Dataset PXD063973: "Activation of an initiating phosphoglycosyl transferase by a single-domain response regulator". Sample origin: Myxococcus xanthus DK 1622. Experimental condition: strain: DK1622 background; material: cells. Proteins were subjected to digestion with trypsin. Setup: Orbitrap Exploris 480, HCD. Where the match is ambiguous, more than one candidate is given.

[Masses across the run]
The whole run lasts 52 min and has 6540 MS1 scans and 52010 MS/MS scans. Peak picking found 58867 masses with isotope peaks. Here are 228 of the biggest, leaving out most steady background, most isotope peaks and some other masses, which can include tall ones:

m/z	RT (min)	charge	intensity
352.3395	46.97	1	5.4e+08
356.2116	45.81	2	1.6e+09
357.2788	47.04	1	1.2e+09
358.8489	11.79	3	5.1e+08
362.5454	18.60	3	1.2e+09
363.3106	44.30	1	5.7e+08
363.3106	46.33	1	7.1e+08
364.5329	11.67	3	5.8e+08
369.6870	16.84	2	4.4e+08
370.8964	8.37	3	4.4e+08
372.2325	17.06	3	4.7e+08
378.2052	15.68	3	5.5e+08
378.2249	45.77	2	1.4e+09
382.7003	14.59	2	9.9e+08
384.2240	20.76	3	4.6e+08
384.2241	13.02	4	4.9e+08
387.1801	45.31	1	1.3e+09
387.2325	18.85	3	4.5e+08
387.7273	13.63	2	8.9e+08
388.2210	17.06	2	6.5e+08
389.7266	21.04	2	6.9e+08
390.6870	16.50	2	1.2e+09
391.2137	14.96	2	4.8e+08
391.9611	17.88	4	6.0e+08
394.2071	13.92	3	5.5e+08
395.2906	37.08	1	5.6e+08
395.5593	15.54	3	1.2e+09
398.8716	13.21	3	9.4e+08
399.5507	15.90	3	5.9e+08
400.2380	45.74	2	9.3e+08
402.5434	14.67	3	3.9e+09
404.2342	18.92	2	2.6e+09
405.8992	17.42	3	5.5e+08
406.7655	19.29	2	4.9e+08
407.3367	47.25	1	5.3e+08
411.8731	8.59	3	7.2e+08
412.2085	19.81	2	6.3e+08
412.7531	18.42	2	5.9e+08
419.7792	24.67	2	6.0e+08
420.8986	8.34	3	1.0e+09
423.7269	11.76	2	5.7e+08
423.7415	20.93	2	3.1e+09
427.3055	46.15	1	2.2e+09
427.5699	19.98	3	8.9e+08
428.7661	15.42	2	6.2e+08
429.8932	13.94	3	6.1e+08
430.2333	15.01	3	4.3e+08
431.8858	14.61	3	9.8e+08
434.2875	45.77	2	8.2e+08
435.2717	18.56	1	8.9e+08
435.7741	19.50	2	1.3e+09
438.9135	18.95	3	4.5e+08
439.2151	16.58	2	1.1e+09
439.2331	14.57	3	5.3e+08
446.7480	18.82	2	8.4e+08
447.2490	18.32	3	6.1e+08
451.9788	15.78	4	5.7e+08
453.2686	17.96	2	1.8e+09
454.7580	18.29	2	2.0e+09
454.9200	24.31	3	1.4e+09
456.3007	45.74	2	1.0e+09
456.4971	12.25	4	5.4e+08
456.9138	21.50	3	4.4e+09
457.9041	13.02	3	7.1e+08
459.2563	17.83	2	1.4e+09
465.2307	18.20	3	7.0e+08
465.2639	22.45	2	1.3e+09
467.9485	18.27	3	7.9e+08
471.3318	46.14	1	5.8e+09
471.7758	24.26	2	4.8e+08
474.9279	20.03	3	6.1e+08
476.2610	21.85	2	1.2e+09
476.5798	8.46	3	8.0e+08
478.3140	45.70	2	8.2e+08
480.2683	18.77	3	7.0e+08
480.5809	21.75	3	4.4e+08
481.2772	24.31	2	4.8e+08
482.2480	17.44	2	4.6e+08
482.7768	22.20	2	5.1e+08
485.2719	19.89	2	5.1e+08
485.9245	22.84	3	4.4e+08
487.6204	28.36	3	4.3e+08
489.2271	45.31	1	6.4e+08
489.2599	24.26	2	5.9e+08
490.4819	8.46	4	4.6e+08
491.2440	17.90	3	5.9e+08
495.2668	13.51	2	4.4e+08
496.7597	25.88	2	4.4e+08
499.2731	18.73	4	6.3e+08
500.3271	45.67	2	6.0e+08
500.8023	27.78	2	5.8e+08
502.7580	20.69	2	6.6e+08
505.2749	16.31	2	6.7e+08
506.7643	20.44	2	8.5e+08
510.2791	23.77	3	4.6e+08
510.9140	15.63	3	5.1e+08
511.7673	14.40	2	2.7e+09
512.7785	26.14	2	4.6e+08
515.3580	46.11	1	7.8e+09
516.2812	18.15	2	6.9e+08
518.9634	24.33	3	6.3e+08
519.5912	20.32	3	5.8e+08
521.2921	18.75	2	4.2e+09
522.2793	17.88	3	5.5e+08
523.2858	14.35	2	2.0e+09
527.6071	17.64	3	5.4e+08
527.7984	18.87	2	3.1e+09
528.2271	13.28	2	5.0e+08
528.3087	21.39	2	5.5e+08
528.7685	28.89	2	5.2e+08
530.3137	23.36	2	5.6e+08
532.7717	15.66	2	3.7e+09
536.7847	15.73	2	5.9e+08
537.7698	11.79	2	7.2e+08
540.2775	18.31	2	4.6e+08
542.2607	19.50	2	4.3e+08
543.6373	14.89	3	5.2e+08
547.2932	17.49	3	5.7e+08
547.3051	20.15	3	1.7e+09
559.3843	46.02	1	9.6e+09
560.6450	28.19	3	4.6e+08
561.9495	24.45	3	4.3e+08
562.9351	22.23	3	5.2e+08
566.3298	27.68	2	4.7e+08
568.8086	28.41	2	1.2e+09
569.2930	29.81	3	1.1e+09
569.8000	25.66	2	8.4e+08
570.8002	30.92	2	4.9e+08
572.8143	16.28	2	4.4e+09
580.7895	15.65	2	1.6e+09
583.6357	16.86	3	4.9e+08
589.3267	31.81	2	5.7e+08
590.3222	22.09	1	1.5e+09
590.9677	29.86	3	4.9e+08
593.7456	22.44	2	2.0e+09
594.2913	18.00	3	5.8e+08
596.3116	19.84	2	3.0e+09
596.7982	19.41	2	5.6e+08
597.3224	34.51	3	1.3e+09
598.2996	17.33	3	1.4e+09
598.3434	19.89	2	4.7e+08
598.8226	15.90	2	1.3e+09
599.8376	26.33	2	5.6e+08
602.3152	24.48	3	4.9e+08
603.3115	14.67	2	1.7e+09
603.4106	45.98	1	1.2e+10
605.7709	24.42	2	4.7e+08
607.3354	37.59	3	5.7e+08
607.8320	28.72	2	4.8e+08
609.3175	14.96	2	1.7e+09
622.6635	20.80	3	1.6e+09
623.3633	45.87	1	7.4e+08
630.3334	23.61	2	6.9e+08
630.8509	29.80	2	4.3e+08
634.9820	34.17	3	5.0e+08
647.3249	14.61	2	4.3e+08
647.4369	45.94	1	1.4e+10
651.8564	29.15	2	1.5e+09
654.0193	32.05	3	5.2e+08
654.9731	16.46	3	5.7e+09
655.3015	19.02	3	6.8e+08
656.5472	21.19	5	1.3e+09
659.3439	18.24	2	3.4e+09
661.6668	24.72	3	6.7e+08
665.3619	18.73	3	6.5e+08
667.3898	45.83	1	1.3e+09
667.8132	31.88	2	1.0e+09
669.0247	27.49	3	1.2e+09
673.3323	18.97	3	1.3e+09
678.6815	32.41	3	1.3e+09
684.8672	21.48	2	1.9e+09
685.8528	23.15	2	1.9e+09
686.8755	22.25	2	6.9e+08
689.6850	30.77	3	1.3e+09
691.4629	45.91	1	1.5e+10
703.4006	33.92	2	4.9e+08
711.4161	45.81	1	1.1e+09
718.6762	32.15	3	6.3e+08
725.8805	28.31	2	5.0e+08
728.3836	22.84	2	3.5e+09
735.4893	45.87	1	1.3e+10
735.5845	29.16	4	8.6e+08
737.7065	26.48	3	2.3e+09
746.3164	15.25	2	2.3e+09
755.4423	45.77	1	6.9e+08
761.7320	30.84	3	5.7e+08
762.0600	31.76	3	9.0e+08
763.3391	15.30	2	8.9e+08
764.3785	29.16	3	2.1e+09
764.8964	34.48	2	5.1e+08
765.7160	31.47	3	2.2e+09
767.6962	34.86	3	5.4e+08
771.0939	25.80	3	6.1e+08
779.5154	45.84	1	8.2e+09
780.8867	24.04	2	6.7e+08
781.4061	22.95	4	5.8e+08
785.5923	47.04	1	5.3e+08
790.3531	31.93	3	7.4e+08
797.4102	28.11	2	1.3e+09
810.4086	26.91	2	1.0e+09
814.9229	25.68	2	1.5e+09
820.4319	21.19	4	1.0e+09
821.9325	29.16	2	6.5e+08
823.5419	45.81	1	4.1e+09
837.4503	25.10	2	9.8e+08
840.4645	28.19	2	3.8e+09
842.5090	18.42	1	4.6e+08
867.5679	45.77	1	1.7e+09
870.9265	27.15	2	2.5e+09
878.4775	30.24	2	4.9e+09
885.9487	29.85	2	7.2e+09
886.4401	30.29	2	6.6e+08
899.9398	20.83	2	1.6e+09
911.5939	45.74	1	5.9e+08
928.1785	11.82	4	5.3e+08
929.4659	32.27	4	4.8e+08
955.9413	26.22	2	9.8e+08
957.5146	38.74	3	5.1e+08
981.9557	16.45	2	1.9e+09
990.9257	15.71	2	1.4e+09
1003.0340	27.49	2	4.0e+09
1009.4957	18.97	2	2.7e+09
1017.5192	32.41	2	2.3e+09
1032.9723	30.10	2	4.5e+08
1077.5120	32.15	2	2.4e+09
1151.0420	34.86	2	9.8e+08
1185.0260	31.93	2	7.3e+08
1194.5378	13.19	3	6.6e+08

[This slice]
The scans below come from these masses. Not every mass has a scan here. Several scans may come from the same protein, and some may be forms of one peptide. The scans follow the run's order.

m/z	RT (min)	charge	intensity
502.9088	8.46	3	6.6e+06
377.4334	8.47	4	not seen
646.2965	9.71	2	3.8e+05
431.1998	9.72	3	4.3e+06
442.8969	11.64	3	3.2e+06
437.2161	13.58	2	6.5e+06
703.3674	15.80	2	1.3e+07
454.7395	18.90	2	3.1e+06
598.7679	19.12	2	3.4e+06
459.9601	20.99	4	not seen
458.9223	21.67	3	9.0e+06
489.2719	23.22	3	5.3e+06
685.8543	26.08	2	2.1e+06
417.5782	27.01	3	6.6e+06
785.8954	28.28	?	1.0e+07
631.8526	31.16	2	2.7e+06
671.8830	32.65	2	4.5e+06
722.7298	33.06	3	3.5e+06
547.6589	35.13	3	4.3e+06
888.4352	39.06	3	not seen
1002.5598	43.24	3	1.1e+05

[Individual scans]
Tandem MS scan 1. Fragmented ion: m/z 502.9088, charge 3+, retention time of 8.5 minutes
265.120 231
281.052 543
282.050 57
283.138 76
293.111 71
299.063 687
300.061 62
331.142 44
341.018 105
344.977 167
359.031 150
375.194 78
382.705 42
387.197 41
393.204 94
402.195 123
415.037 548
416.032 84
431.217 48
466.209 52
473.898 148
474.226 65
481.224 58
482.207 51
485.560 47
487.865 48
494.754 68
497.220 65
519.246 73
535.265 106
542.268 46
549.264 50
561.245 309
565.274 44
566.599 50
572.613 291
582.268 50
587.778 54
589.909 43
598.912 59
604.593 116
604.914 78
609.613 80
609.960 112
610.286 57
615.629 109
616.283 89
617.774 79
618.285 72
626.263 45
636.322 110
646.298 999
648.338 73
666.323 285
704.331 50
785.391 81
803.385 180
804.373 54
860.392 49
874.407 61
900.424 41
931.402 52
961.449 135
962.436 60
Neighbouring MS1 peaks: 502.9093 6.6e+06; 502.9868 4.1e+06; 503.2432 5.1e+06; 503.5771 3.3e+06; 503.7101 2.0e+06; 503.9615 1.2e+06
Assignment: SKGLC[Carbamidomethyl]SAHYQAER, confident, 99%
Assigned peaks: y11(2+) at 646.298 | y9(2+) at 561.245 | y5 at 666.323 | y6 at 803.385 | y12(3+) at 473.898 | y8 at 961.449 | y6(2+) at 402.195 | b6-NH3 at 616.283 | y10(2+) at 617.774 | y3 at 375.194 | y7 at 874.407 | y8(2+) at 481.224 | b7 at 704.331 | GLC[Carbamidomethyl] internal at 331.142

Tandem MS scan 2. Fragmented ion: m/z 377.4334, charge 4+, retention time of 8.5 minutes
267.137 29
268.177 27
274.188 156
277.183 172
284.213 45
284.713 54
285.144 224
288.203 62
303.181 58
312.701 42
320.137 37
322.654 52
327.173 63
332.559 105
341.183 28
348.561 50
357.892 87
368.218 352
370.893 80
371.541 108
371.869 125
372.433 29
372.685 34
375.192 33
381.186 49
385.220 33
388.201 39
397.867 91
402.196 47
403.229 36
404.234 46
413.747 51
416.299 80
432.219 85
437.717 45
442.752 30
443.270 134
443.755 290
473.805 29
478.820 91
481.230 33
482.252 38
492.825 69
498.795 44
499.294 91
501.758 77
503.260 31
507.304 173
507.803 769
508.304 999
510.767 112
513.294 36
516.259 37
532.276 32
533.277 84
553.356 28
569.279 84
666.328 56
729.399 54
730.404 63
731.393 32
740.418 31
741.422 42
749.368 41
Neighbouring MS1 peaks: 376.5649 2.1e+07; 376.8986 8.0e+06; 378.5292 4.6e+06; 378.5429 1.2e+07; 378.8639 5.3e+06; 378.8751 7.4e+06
Same neutral mass as scan 1, in a different charge state and at about the same time. Recurring here: scan 1's y5, y6(2+) and y8(2+).
Assignment: SKGLC[Carbamidomethyl]SAHYQAER, probable, 90%
Assigned peaks: y5 at 666.328 | y6(2+) at 402.196 | y7(2+) at 437.717 | y8(2+) at 481.230 | y4 at 503.260

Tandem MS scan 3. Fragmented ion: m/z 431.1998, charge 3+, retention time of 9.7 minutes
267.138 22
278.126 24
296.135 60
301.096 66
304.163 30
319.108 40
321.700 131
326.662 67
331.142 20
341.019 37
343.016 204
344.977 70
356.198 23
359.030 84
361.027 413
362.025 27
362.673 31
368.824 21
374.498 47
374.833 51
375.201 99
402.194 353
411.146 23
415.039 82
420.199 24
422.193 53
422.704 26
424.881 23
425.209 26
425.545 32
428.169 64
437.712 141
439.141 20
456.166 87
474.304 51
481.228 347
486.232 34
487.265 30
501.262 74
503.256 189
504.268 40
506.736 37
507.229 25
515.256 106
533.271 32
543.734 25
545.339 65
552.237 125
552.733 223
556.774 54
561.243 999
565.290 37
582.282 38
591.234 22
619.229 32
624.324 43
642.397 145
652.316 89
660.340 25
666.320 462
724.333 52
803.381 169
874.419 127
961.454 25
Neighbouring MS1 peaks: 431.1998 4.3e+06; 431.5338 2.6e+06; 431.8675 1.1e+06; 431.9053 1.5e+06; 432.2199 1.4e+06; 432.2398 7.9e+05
Relative to scan 2, the neutral mass is about 215.13 Da lighter. The peaks in common include that scan's y4, y5, y6(2+), y7(2+) and y8(2+).
Assignment: GLC[Carbamidomethyl]SAHYQAER, confident, 99%
Assigned peaks: y9(2+) at 561.243 | y5 at 666.320 | y6(2+) at 402.194 | y8(2+) at 481.228 | y9-NH3(2+) at 552.733 | y4 at 503.256 | y6 at 803.381 | y7(2+) at 437.712 | y7 at 874.419 | y9-H2O(2+) at 552.237 | y3 at 375.201 | C[Carbamidomethyl]SAH internal at 456.166 | C[Carbamidomethyl]SA-H2O internal at 301.096 | SAH internal at 296.135 | y9(3+) isotope at 374.833 | y9(3+) at 374.498 | C[Carbamidomethyl]SA internal at 319.108 | y4-NH3 at 486.232 | y2 at 304.163 | y8 at 961.454 | SAH-H2O internal at 278.126 | b3 at 331.142
Further peaks fit a co-eluting peptide: RAASEHPASVLR (3+, m/z 431.91): y4 at 474.304 | b5 at 515.256 | y5 at 545.339 | y6 at 642.397 | b6 at 652.316

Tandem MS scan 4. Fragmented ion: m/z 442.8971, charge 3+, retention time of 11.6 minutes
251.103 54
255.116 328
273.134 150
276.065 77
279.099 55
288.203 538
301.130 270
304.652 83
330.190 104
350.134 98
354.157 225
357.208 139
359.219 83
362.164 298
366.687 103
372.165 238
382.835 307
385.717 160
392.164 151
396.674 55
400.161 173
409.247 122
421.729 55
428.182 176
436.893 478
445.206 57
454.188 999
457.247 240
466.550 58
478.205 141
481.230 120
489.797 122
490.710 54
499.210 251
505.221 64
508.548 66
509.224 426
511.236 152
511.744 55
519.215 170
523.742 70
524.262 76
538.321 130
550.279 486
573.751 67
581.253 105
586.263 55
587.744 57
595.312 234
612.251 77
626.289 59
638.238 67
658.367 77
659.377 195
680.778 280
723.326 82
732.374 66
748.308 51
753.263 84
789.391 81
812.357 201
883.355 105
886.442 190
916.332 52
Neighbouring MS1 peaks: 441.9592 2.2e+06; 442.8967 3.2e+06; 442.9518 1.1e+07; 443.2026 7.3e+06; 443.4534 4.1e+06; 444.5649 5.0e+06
Assignment: QVGEAEGRPDLR, probable, 90%
Assigned peaks: y2 at 288.203 | y10(2+) at 550.279 | precursor-H2O(3+) at 436.893 | y8(2+) at 457.247 | b10-H2O(2+) at 511.236 | y6(2+) at 357.208 | y7(2+) at 421.729

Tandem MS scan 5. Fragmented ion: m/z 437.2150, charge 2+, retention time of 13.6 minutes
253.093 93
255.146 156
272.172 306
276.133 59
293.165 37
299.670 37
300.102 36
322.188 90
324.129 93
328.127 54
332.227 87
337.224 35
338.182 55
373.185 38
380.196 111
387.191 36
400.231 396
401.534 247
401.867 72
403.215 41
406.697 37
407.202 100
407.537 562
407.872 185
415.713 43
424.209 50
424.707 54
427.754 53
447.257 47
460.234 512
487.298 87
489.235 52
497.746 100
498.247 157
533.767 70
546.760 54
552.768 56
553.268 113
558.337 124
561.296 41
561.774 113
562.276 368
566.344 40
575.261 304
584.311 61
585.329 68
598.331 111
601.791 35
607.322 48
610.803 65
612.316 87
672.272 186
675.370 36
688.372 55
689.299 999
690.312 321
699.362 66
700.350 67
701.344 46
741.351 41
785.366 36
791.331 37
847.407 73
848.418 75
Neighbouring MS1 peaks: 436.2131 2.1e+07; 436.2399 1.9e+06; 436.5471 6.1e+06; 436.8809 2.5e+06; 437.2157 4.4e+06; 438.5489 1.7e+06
Assignment: ALNDGMPR, confident, 99%
Assigned peaks: y6 at 689.299 | y4 at 460.234 | y2 at 272.172 | y5 at 575.261 | y6-NH3 at 672.272 | y2-NH3 at 255.146 | y3 at 403.215 | y7-NH3 at 785.366

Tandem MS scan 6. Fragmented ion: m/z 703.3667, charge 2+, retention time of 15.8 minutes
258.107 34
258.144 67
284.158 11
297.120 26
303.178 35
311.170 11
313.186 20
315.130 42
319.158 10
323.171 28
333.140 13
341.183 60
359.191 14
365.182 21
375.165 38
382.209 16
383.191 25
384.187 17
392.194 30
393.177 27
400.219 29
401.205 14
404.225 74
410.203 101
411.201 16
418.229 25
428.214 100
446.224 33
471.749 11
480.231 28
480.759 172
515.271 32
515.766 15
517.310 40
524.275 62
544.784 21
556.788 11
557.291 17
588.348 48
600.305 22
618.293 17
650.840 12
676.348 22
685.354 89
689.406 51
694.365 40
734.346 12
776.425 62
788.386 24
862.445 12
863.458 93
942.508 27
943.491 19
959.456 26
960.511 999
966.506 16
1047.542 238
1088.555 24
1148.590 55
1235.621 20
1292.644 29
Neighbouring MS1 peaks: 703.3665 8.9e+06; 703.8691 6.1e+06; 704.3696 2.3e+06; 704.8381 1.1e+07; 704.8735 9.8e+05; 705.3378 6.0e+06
Assignment: LGSTSPSSTALTAGR, confident, 99%
Assigned peaks: y10 at 960.511 | y11 at 1047.542 | y10(2+) at 480.759 | b5-H2O at 428.214 | y9 at 863.458 | y4 at 404.225 | b3 at 258.144 | y11(2+) at 524.275 | y8 at 776.425 | b4-H2O at 341.183 | y12 at 1148.590 | y6 at 588.348 | y5 at 517.310 | precursor-H2O(2+) at 694.365 | y3 at 303.178 | b5 at 446.224 | y11-H2O(2+) at 515.271 | y14 at 1292.644 | y10-H2O at 942.508 | a5 at 418.229 | y13 at 1235.621 | y10-NH3 at 943.491 | PSSTAL internal at 557.291 | y11-NH3(2+) at 515.766 | b4 at 359.191 | GSTS internal at 333.140 | y10-H2O(2+) at 471.749

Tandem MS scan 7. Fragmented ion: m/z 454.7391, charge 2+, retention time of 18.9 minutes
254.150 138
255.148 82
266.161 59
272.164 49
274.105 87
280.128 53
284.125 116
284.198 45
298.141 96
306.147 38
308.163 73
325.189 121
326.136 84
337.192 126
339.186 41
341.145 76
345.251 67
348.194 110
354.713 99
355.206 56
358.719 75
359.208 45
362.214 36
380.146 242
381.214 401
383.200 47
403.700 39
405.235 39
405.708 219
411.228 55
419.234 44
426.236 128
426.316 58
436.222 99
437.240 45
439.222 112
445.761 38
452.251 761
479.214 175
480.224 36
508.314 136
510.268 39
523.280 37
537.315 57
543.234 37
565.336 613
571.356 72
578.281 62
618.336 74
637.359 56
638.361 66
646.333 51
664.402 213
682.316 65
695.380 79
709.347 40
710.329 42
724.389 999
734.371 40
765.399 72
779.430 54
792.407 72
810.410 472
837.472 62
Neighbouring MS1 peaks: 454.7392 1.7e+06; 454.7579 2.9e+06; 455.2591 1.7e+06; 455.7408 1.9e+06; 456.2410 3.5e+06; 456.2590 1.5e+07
Assignment: EDVLAYAK, confident, 99%
Assigned peaks: y4 at 452.251 | y5 at 565.336 | y3 at 381.214 | y6 at 664.402 | b4-H2O at 439.222 | LAY internal at 348.194 | b3-H2O at 326.136 | y7 at 779.430 | VLA internal at 284.198 | AYA internal at 306.147
Further peaks fit a co-eluting peptide: ALSEYVVK (2+, m/z 454.76): y3 at 345.251 | y4 at 508.314 | y5 at 637.359 | y6 at 724.389 | y7 at 837.472

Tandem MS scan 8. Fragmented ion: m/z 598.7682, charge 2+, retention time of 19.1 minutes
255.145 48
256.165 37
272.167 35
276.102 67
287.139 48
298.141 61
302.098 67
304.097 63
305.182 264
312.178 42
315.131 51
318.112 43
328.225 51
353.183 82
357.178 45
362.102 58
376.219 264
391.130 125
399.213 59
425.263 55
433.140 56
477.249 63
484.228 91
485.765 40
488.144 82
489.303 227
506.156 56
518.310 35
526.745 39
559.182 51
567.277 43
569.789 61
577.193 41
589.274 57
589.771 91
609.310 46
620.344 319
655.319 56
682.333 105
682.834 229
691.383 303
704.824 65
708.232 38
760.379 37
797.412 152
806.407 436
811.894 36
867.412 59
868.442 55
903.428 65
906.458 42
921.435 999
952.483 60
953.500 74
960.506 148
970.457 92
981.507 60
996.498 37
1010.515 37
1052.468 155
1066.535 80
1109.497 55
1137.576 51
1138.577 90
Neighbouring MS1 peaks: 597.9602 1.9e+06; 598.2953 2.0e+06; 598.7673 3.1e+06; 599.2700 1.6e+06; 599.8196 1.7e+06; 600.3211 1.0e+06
Assignment: SGMDDAMLASAK, confident, 99%
Assigned peaks: y9 at 921.435 | y8 at 806.407 | y6 at 620.344 | y7 at 691.383 | y4 at 376.219 | y3 at 305.182 | y5 at 489.303 | y10 at 1052.468 | b4 at 391.130 | b5-H2O at 488.144 | DDA internal at 302.098 | b3 at 276.102 | y9-H2O at 903.428 | GMD internal at 304.097 | MDD internal at 362.102 | MDDA internal at 433.140 | b5 at 506.156 | y11 at 1109.497 | b6-H2O at 559.182 | DAM internal at 318.112 | b6 at 577.193 | y10(2+) at 526.745 | b7 at 708.232

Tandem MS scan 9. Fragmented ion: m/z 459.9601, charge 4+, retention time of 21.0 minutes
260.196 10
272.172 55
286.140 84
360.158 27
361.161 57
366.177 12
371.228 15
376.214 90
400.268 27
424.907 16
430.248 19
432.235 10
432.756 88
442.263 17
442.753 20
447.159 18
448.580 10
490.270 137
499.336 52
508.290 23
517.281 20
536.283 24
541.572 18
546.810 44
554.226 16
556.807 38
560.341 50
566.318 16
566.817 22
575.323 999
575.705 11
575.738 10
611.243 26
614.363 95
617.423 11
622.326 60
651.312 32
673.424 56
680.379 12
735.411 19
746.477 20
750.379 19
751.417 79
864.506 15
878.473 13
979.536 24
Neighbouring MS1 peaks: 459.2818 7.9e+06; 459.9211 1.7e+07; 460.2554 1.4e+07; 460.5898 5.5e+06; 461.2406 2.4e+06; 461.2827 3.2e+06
Assignment: no reliable match
Seems to contain ions of: DIGIDLHDVKPR (3+, m/z 459.92): y2 at 272.172 | b3 at 286.140 | y3 at 400.268 | y4 at 499.336 | y5 at 614.363 | y6 at 751.417 | y7 at 864.506 | y8 at 979.536

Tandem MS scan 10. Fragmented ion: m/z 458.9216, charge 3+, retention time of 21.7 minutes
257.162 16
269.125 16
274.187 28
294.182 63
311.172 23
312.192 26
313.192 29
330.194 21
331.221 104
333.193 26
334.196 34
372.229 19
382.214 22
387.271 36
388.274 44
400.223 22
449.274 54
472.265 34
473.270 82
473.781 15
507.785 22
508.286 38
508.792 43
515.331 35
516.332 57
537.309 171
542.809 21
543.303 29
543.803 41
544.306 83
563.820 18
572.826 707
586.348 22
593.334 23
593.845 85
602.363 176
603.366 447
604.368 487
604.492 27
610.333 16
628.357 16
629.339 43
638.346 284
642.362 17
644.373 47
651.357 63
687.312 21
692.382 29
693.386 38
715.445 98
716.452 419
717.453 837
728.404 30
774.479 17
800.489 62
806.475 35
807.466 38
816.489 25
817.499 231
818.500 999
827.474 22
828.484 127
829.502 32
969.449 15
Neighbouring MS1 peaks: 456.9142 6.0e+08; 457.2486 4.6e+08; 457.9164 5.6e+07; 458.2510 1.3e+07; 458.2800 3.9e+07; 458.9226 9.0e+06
Assignment: VMAGASLVSLDRR, confident, 99%
Assigned peaks: y11(2+) at 572.826 | y12(2+) at 638.346 | y10(2+) at 537.309 | y2 at 331.221 | y8(2+) at 473.270 | y9(2+) at 508.792 | y5-NH3 at 629.339 | y6-NH3 at 728.404 | y11-H2O(2+) at 563.820 | y5-H2O at 628.357

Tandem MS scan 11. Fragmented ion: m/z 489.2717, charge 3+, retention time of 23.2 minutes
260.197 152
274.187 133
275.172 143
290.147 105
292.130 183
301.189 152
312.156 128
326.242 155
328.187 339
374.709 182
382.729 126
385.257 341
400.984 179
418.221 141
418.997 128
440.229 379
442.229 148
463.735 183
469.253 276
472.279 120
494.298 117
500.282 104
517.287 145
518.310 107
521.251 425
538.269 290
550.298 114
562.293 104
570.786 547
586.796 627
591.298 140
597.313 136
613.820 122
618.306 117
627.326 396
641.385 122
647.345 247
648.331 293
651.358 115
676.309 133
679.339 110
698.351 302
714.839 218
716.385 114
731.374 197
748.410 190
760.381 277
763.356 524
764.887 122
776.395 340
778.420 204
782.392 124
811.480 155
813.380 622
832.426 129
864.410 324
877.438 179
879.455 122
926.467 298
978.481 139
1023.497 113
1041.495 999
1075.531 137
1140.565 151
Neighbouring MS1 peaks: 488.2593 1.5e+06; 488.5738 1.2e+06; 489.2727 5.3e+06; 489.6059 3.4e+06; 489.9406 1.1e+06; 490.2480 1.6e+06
Assignment: VLLVDLDTQGHAGK, confident, 99%
Assigned peaks: y10 at 1041.495 | y8 at 813.380 | y11(2+) at 570.786 | y10(2+) at 521.251 | y12(2+) at 627.326 | LVD internal at 328.187 | y7 at 698.351 | y9 at 926.467 | y5 at 469.253 | y9(2+) at 463.735 | b3 at 326.242 | y11 at 1140.565 | y3 at 275.172 | y6 at 597.313 | b13-H2O(2+) at 651.358 | y10-H2O at 1023.497

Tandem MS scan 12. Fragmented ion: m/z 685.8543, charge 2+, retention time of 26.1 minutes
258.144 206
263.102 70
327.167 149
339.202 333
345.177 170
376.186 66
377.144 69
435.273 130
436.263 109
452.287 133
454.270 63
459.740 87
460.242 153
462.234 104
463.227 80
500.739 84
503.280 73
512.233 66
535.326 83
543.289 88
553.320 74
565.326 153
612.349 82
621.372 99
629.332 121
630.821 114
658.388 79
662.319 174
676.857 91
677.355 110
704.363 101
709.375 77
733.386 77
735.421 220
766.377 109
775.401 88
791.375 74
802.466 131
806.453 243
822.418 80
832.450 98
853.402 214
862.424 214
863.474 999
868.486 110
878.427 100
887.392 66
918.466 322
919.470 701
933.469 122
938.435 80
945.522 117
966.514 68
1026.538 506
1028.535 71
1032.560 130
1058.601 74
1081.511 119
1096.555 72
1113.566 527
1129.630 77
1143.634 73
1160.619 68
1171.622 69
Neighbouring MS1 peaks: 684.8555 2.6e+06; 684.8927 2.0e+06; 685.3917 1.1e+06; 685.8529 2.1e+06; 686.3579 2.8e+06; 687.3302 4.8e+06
Assignment: SGLSYGANSVFIR, confident, 99%
Assigned peaks: y8 at 863.474 | y10 at 1113.566 | y9 at 1026.538 | y7 at 806.453 | y6 at 735.421 | b3 at 258.144 | b4 at 345.177 | b4-H2O at 327.167 | y3 at 435.273 | precursor-H2O(2+) isotope at 677.355 | y5 at 621.372 | precursor-H2O(2+) at 676.857

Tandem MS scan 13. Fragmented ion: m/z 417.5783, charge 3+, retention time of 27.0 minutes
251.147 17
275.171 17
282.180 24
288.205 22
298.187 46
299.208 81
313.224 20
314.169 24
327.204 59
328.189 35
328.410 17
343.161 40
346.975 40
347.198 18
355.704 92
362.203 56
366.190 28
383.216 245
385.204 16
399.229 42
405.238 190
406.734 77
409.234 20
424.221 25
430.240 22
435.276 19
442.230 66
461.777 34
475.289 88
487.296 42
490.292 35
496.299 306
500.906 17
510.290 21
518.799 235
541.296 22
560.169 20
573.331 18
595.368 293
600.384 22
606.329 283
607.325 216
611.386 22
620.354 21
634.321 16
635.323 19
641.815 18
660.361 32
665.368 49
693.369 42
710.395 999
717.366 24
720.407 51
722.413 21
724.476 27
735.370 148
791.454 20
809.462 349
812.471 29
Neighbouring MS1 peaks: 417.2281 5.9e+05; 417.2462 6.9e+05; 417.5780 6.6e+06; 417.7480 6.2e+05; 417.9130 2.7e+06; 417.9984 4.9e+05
Assignment: TIGGLVDVLHAR, confident, 99%
Assigned peaks: y6 at 710.395 | y7 at 809.462 | y4 at 496.299 | y5 at 595.368 | y3 at 383.216 | y10(2+) at 518.799 | y7(2+) at 405.238 | y6(2+) at 355.704 | GGLV internal at 327.204 | y5(2+) at 298.187 | y6-NH3 at 693.369 | y9(2+) at 490.292 | LVD internal at 328.189 | y8(2+) at 461.777 | y3-NH3 at 366.190 | VDV internal at 314.169 | y10-NH3(2+) at 510.290 | y7-H2O at 791.454

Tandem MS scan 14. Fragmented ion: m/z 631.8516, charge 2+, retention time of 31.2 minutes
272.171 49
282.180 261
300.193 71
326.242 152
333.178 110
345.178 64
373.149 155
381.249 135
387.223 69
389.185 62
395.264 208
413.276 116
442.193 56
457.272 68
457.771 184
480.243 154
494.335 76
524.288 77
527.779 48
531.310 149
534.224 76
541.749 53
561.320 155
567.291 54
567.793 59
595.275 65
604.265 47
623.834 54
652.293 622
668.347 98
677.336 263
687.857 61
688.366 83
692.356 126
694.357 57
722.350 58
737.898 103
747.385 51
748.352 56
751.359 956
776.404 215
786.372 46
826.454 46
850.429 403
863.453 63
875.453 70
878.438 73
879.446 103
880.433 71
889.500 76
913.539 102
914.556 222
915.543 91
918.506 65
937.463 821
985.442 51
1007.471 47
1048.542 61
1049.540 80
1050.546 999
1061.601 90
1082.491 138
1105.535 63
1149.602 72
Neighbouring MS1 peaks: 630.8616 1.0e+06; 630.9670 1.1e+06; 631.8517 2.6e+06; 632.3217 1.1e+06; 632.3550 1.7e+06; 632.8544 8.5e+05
Assignment: LVLSVVGDFDAK, confident, 99%
Assigned peaks: y10 at 1050.546 | y7 at 751.359 | y9 at 937.463 | y6 at 652.293 | y8 at 850.429 | VLS-H2O internal at 282.180 | b4-H2O at 395.264 | y4 at 480.243 | b3 at 326.242 | b4 at 413.276 | y3 at 333.178 | b5-H2O at 494.335 | y11 at 1149.602 | VLS internal at 300.193 | y5 at 595.275
Further peaks fit a co-eluting peptide: TKDPTQDPEWMSLWR (3+, m/z 630.63): b3 at 345.178 | y5 at 692.356 | y6 at 878.438 | y7 at 1007.471

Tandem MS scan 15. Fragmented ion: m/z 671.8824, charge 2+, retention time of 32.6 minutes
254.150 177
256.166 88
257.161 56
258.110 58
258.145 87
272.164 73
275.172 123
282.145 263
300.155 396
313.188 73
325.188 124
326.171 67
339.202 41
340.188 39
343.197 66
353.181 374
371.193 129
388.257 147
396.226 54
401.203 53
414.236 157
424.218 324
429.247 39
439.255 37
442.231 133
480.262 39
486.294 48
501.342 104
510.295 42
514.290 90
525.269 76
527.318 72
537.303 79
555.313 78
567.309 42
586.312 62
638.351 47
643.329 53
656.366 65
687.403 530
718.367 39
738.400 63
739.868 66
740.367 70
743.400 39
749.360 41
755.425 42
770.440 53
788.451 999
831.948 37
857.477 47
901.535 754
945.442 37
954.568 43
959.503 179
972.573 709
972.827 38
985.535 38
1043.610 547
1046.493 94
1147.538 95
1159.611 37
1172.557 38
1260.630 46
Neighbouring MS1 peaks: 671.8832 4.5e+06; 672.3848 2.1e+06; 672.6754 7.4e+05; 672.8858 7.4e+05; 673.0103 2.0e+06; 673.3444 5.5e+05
Assignment: EGLAALTGELLQK, confident, 99%
Assigned peaks: y7 at 788.451 | y8 at 901.535 | y9 at 972.573 | y10 at 1043.610 | y6 at 687.403 | b3 at 300.155 | b4-H2O at 353.181 | b5-H2O at 424.218 | b3-H2O at 282.145 | a5 at 414.236 | y3 at 388.257 | b5 at 442.231 | b4 at 371.193 | y2 at 275.172 | y4 at 501.342 | LAA internal at 256.166 | y2-NH3 at 258.145 | b6-H2O at 537.303 | b6 at 555.313 | a3 at 272.164 | GLAA internal at 313.188 | a6 at 527.318 | a4 at 343.197 | b7 at 656.366 | y2-H2O at 257.161 | LTGE internal at 401.203 | y7-H2O at 770.440 | b7-H2O at 638.351 | y9-H2O at 954.568

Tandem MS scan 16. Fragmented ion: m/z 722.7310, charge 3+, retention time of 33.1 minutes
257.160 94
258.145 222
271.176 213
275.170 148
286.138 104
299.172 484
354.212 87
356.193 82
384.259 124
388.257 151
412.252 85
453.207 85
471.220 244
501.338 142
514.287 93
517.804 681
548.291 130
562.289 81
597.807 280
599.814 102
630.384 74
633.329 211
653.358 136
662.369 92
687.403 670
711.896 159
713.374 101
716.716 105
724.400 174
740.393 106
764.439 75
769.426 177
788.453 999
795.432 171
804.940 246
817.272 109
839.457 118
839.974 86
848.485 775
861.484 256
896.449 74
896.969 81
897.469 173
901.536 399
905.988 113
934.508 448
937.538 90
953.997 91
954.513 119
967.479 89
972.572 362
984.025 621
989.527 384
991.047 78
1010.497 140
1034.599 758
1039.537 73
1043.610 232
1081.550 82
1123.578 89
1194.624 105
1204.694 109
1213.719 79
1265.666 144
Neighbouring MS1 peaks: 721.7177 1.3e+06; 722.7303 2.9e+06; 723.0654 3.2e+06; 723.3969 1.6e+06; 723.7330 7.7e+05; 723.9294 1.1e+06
Compared with scan 15, the neutral mass is about 823.42 Da heavier. Shared peaks include scan 15's y2, y3, y4, y6, y7, y8, y9 and y10. Shifted by that mass: that scan's b3 to 1123.578 (b13 here), b4 to 1194.624 (b14 here), b5 to 1265.666 (b15 here).
Assignment: GGALGDPAGKEGLAALTGELLQK, confident, 99%
Assigned peaks: y7 at 788.453 | y17(2+) at 848.485 | y6 at 687.403 | b4 at 299.172 | y19(2+) at 934.508 | y8 at 901.536 | y9 at 972.572 | b14(2+) at 597.807 | b6 at 471.220 | y10 at 1043.610 | y2-NH3 at 258.145 | a4 at 271.176 | b15(2+) at 633.329 | y3 at 388.257 | y2 at 275.170 | b15 at 1265.666 | y4 at 501.338 | b12 at 1010.497 | y18(2+) at 905.988 | b17(2+) at 740.393 | b14 at 1194.624 | precursor-H2O(3+) at 716.716 | LGD internal at 286.138 | y2-H2O at 257.160 | b13 at 1123.578 | PAGK internal at 354.212 | y17-NH3(2+) at 839.974 | b6-H2O at 453.207 | b5 at 356.193 | b13(2+) at 562.289 | y12 at 1213.719 | y20(2+) at 991.047 | y15(2+) at 764.439 | y5 at 630.384

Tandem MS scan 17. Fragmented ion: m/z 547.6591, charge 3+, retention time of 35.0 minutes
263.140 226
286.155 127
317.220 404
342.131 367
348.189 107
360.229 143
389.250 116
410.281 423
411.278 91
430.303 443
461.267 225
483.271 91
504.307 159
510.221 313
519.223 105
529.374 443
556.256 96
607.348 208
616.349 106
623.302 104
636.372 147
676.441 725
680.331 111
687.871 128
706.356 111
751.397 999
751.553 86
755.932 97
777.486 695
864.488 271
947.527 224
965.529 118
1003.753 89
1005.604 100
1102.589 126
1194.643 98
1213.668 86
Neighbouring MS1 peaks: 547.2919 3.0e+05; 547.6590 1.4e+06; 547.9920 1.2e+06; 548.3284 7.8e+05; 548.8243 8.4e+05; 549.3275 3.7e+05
Assignment: KLPAPEDLTFVLIGK, confident, 99%
Assigned peaks: b7 at 751.397 | y6 at 676.441 | y7 at 777.486 | y4 at 430.303 | y5 at 529.374 | b4 at 410.281 | y3 at 317.220 | PED internal at 342.131 | PAPED internal at 510.221 | b8 at 864.488 | b9-H2O at 947.527 | y11-H2O(2+) at 607.348 | b6 at 636.372 | FVL internal at 360.229 | b9 at 965.529 | y7(2+) at 389.250 | y11(2+) at 616.349 | PAPEDL internal at 623.302 | y9 at 1005.604 | b11-NH3 at 1194.643 | b9(2+) at 483.271 | y11-H2O at 1213.668

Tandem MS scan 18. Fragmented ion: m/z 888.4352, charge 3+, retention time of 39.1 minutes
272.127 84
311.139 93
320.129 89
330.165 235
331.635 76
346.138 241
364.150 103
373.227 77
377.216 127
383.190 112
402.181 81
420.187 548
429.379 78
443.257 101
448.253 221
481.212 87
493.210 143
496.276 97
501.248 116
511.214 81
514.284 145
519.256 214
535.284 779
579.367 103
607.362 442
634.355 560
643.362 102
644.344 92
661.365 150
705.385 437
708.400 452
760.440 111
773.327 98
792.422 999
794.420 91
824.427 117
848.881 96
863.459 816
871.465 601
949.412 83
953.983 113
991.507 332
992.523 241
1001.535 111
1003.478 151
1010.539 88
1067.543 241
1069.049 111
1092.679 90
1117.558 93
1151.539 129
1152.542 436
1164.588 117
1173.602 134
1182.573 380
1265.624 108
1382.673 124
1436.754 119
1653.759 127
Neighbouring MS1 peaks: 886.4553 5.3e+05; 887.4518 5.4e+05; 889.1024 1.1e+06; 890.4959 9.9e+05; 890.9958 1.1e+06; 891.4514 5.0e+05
Assignment: LSELAFYGLDASDVDGFASAVSATTR, confident, 99%
Assigned peaks: y8 at 792.422 | y9 at 863.459 | y5 at 535.284 | y6 at 634.355 | y7 at 705.385 | y12 at 1182.573 | y10-H2O at 992.523 | y11 at 1067.543 | b3 at 330.165 | y4 at 448.253 | b6 at 661.365 | b5 at 514.284 | b16 at 1653.759 | y3 at 377.216 | b13 at 1382.673 | b7 at 824.427 | b4 at 443.257 | b5-H2O at 496.276 | FY internal at 311.139 | y10 at 1010.539 | VDG internal at 272.127

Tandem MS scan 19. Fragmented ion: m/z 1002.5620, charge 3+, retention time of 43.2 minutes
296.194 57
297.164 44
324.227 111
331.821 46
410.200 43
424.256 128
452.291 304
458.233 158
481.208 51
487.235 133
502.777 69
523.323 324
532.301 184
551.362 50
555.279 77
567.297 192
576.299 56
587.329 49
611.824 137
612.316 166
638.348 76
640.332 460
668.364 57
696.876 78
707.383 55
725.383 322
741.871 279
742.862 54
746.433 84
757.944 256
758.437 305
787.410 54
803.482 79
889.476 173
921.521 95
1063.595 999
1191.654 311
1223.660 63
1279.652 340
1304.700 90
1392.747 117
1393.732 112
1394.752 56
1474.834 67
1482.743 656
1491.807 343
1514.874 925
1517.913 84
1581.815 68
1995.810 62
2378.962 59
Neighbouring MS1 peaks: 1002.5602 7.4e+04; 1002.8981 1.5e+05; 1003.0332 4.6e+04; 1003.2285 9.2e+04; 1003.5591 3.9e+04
Assignment: SPPQTTLPVTEAGLVPLLQPYGPYVLVR, probable, 90%
Assigned peaks: y9 at 1063.595 | y13 at 1514.874 | b15 at 1491.807 | b13 at 1279.652 | b7 at 725.383 | y10 at 1191.654 | y13(2+) at 757.944 | y9(2+) at 532.301 | b14 at 1392.747 | PLL internal at 324.227 | y7 at 803.482 | PVTEAG internal at 555.279 | PPQTTL internal at 638.348 | YGPY internal at 481.208 | b4 at 410.200

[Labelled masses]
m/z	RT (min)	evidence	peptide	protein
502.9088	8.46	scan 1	SKGLC[Carbamidomethyl]SAHYQAER	Vegetative protein (Q1D904)
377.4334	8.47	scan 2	SKGLC[Carbamidomethyl]SAHYQAER	Vegetative protein (Q1D904)
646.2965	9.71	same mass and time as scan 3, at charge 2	GLC[Carbamidomethyl]SAHYQAER	Vegetative protein (Q1D904)
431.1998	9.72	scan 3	GLC[Carbamidomethyl]SAHYQAER	Vegetative protein (Q1D904)
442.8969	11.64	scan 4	QVGEAEGRPDLR	Sporulation initiation inhibitor protein (Q1D071)
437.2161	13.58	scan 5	ALNDGMPR	Vegetative protein (Q1D904)
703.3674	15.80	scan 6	LGSTSPSSTALTAGR	Vegetative protein (Q1D904)
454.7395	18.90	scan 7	EDVLAYAK	Peptidase, M16 (Pitrilysin) family (Q1DE68)
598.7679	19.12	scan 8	SGMDDAMLASAK	Peptidase, M16 (Pitrilysin) family (Q1DE68)
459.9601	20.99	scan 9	unknown	-
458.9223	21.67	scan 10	VMAGASLVSLDRR	Vegetative protein (Q1D904)
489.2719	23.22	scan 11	VLLVDLDTQGHAGK	Sporulation initiation inhibitor protein (Q1D071)
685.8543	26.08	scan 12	SGLSYGANSVFIR	Peptidase, M16 (Pitrilysin) family (Q1DE68)
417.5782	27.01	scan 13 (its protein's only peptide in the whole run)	TIGGLVDVLHAR	Acyl carrier protein (Q1D5E4) (rests on one peptide)
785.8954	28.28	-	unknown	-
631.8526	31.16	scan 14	LVLSVVGDFDAK	Peptidase, M16 (Pitrilysin) family (Q1DE68)
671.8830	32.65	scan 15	EGLAALTGELLQK	Peptidase, M16 (Pitrilysin) family (Q1DE68)
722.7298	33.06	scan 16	GGALGDPAGKEGLAALTGELLQK	Peptidase, M16 (Pitrilysin) family (Q1DE68)
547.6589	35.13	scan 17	KLPAPEDLTFVLIGK	Peptidase, M16 (Pitrilysin) family (Q1DE68)
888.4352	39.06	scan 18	LSELAFYGLDASDVDGFASAVSATTR	Peptidase, M16 (Pitrilysin) family (Q1DE68)
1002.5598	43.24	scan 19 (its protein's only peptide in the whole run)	SPPQTTLPVTEAGLVPLLQPYGPYVLVR	masK (rests on one peptide)

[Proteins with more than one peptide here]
- Scans 1, 2, 3, 5, 6 and 10: 5 peptides of Vegetative protein (MXAN_2650, Q1D904). These scans cover residues 35-57, 65-77 and 89-101 of its 111 residues.
- Scans 4 and 11: 2 peptides of Sporulation initiation inhibitor protein (MXAN_5815, Q1D071). These scans cover residues 41-54 and 176-187 of its 273 residues.
- Scans 7, 8, 12, 14, 15, 16, 17 and 18: 8 peptides of Peptidase, M16 (Pitrilysin) family (MXAN_0792, Q1DE68). These scans cover residues 77-99, 215-222, 230-241, 328-340, 375-386, 407-432 and 442-456 of its 486 residues.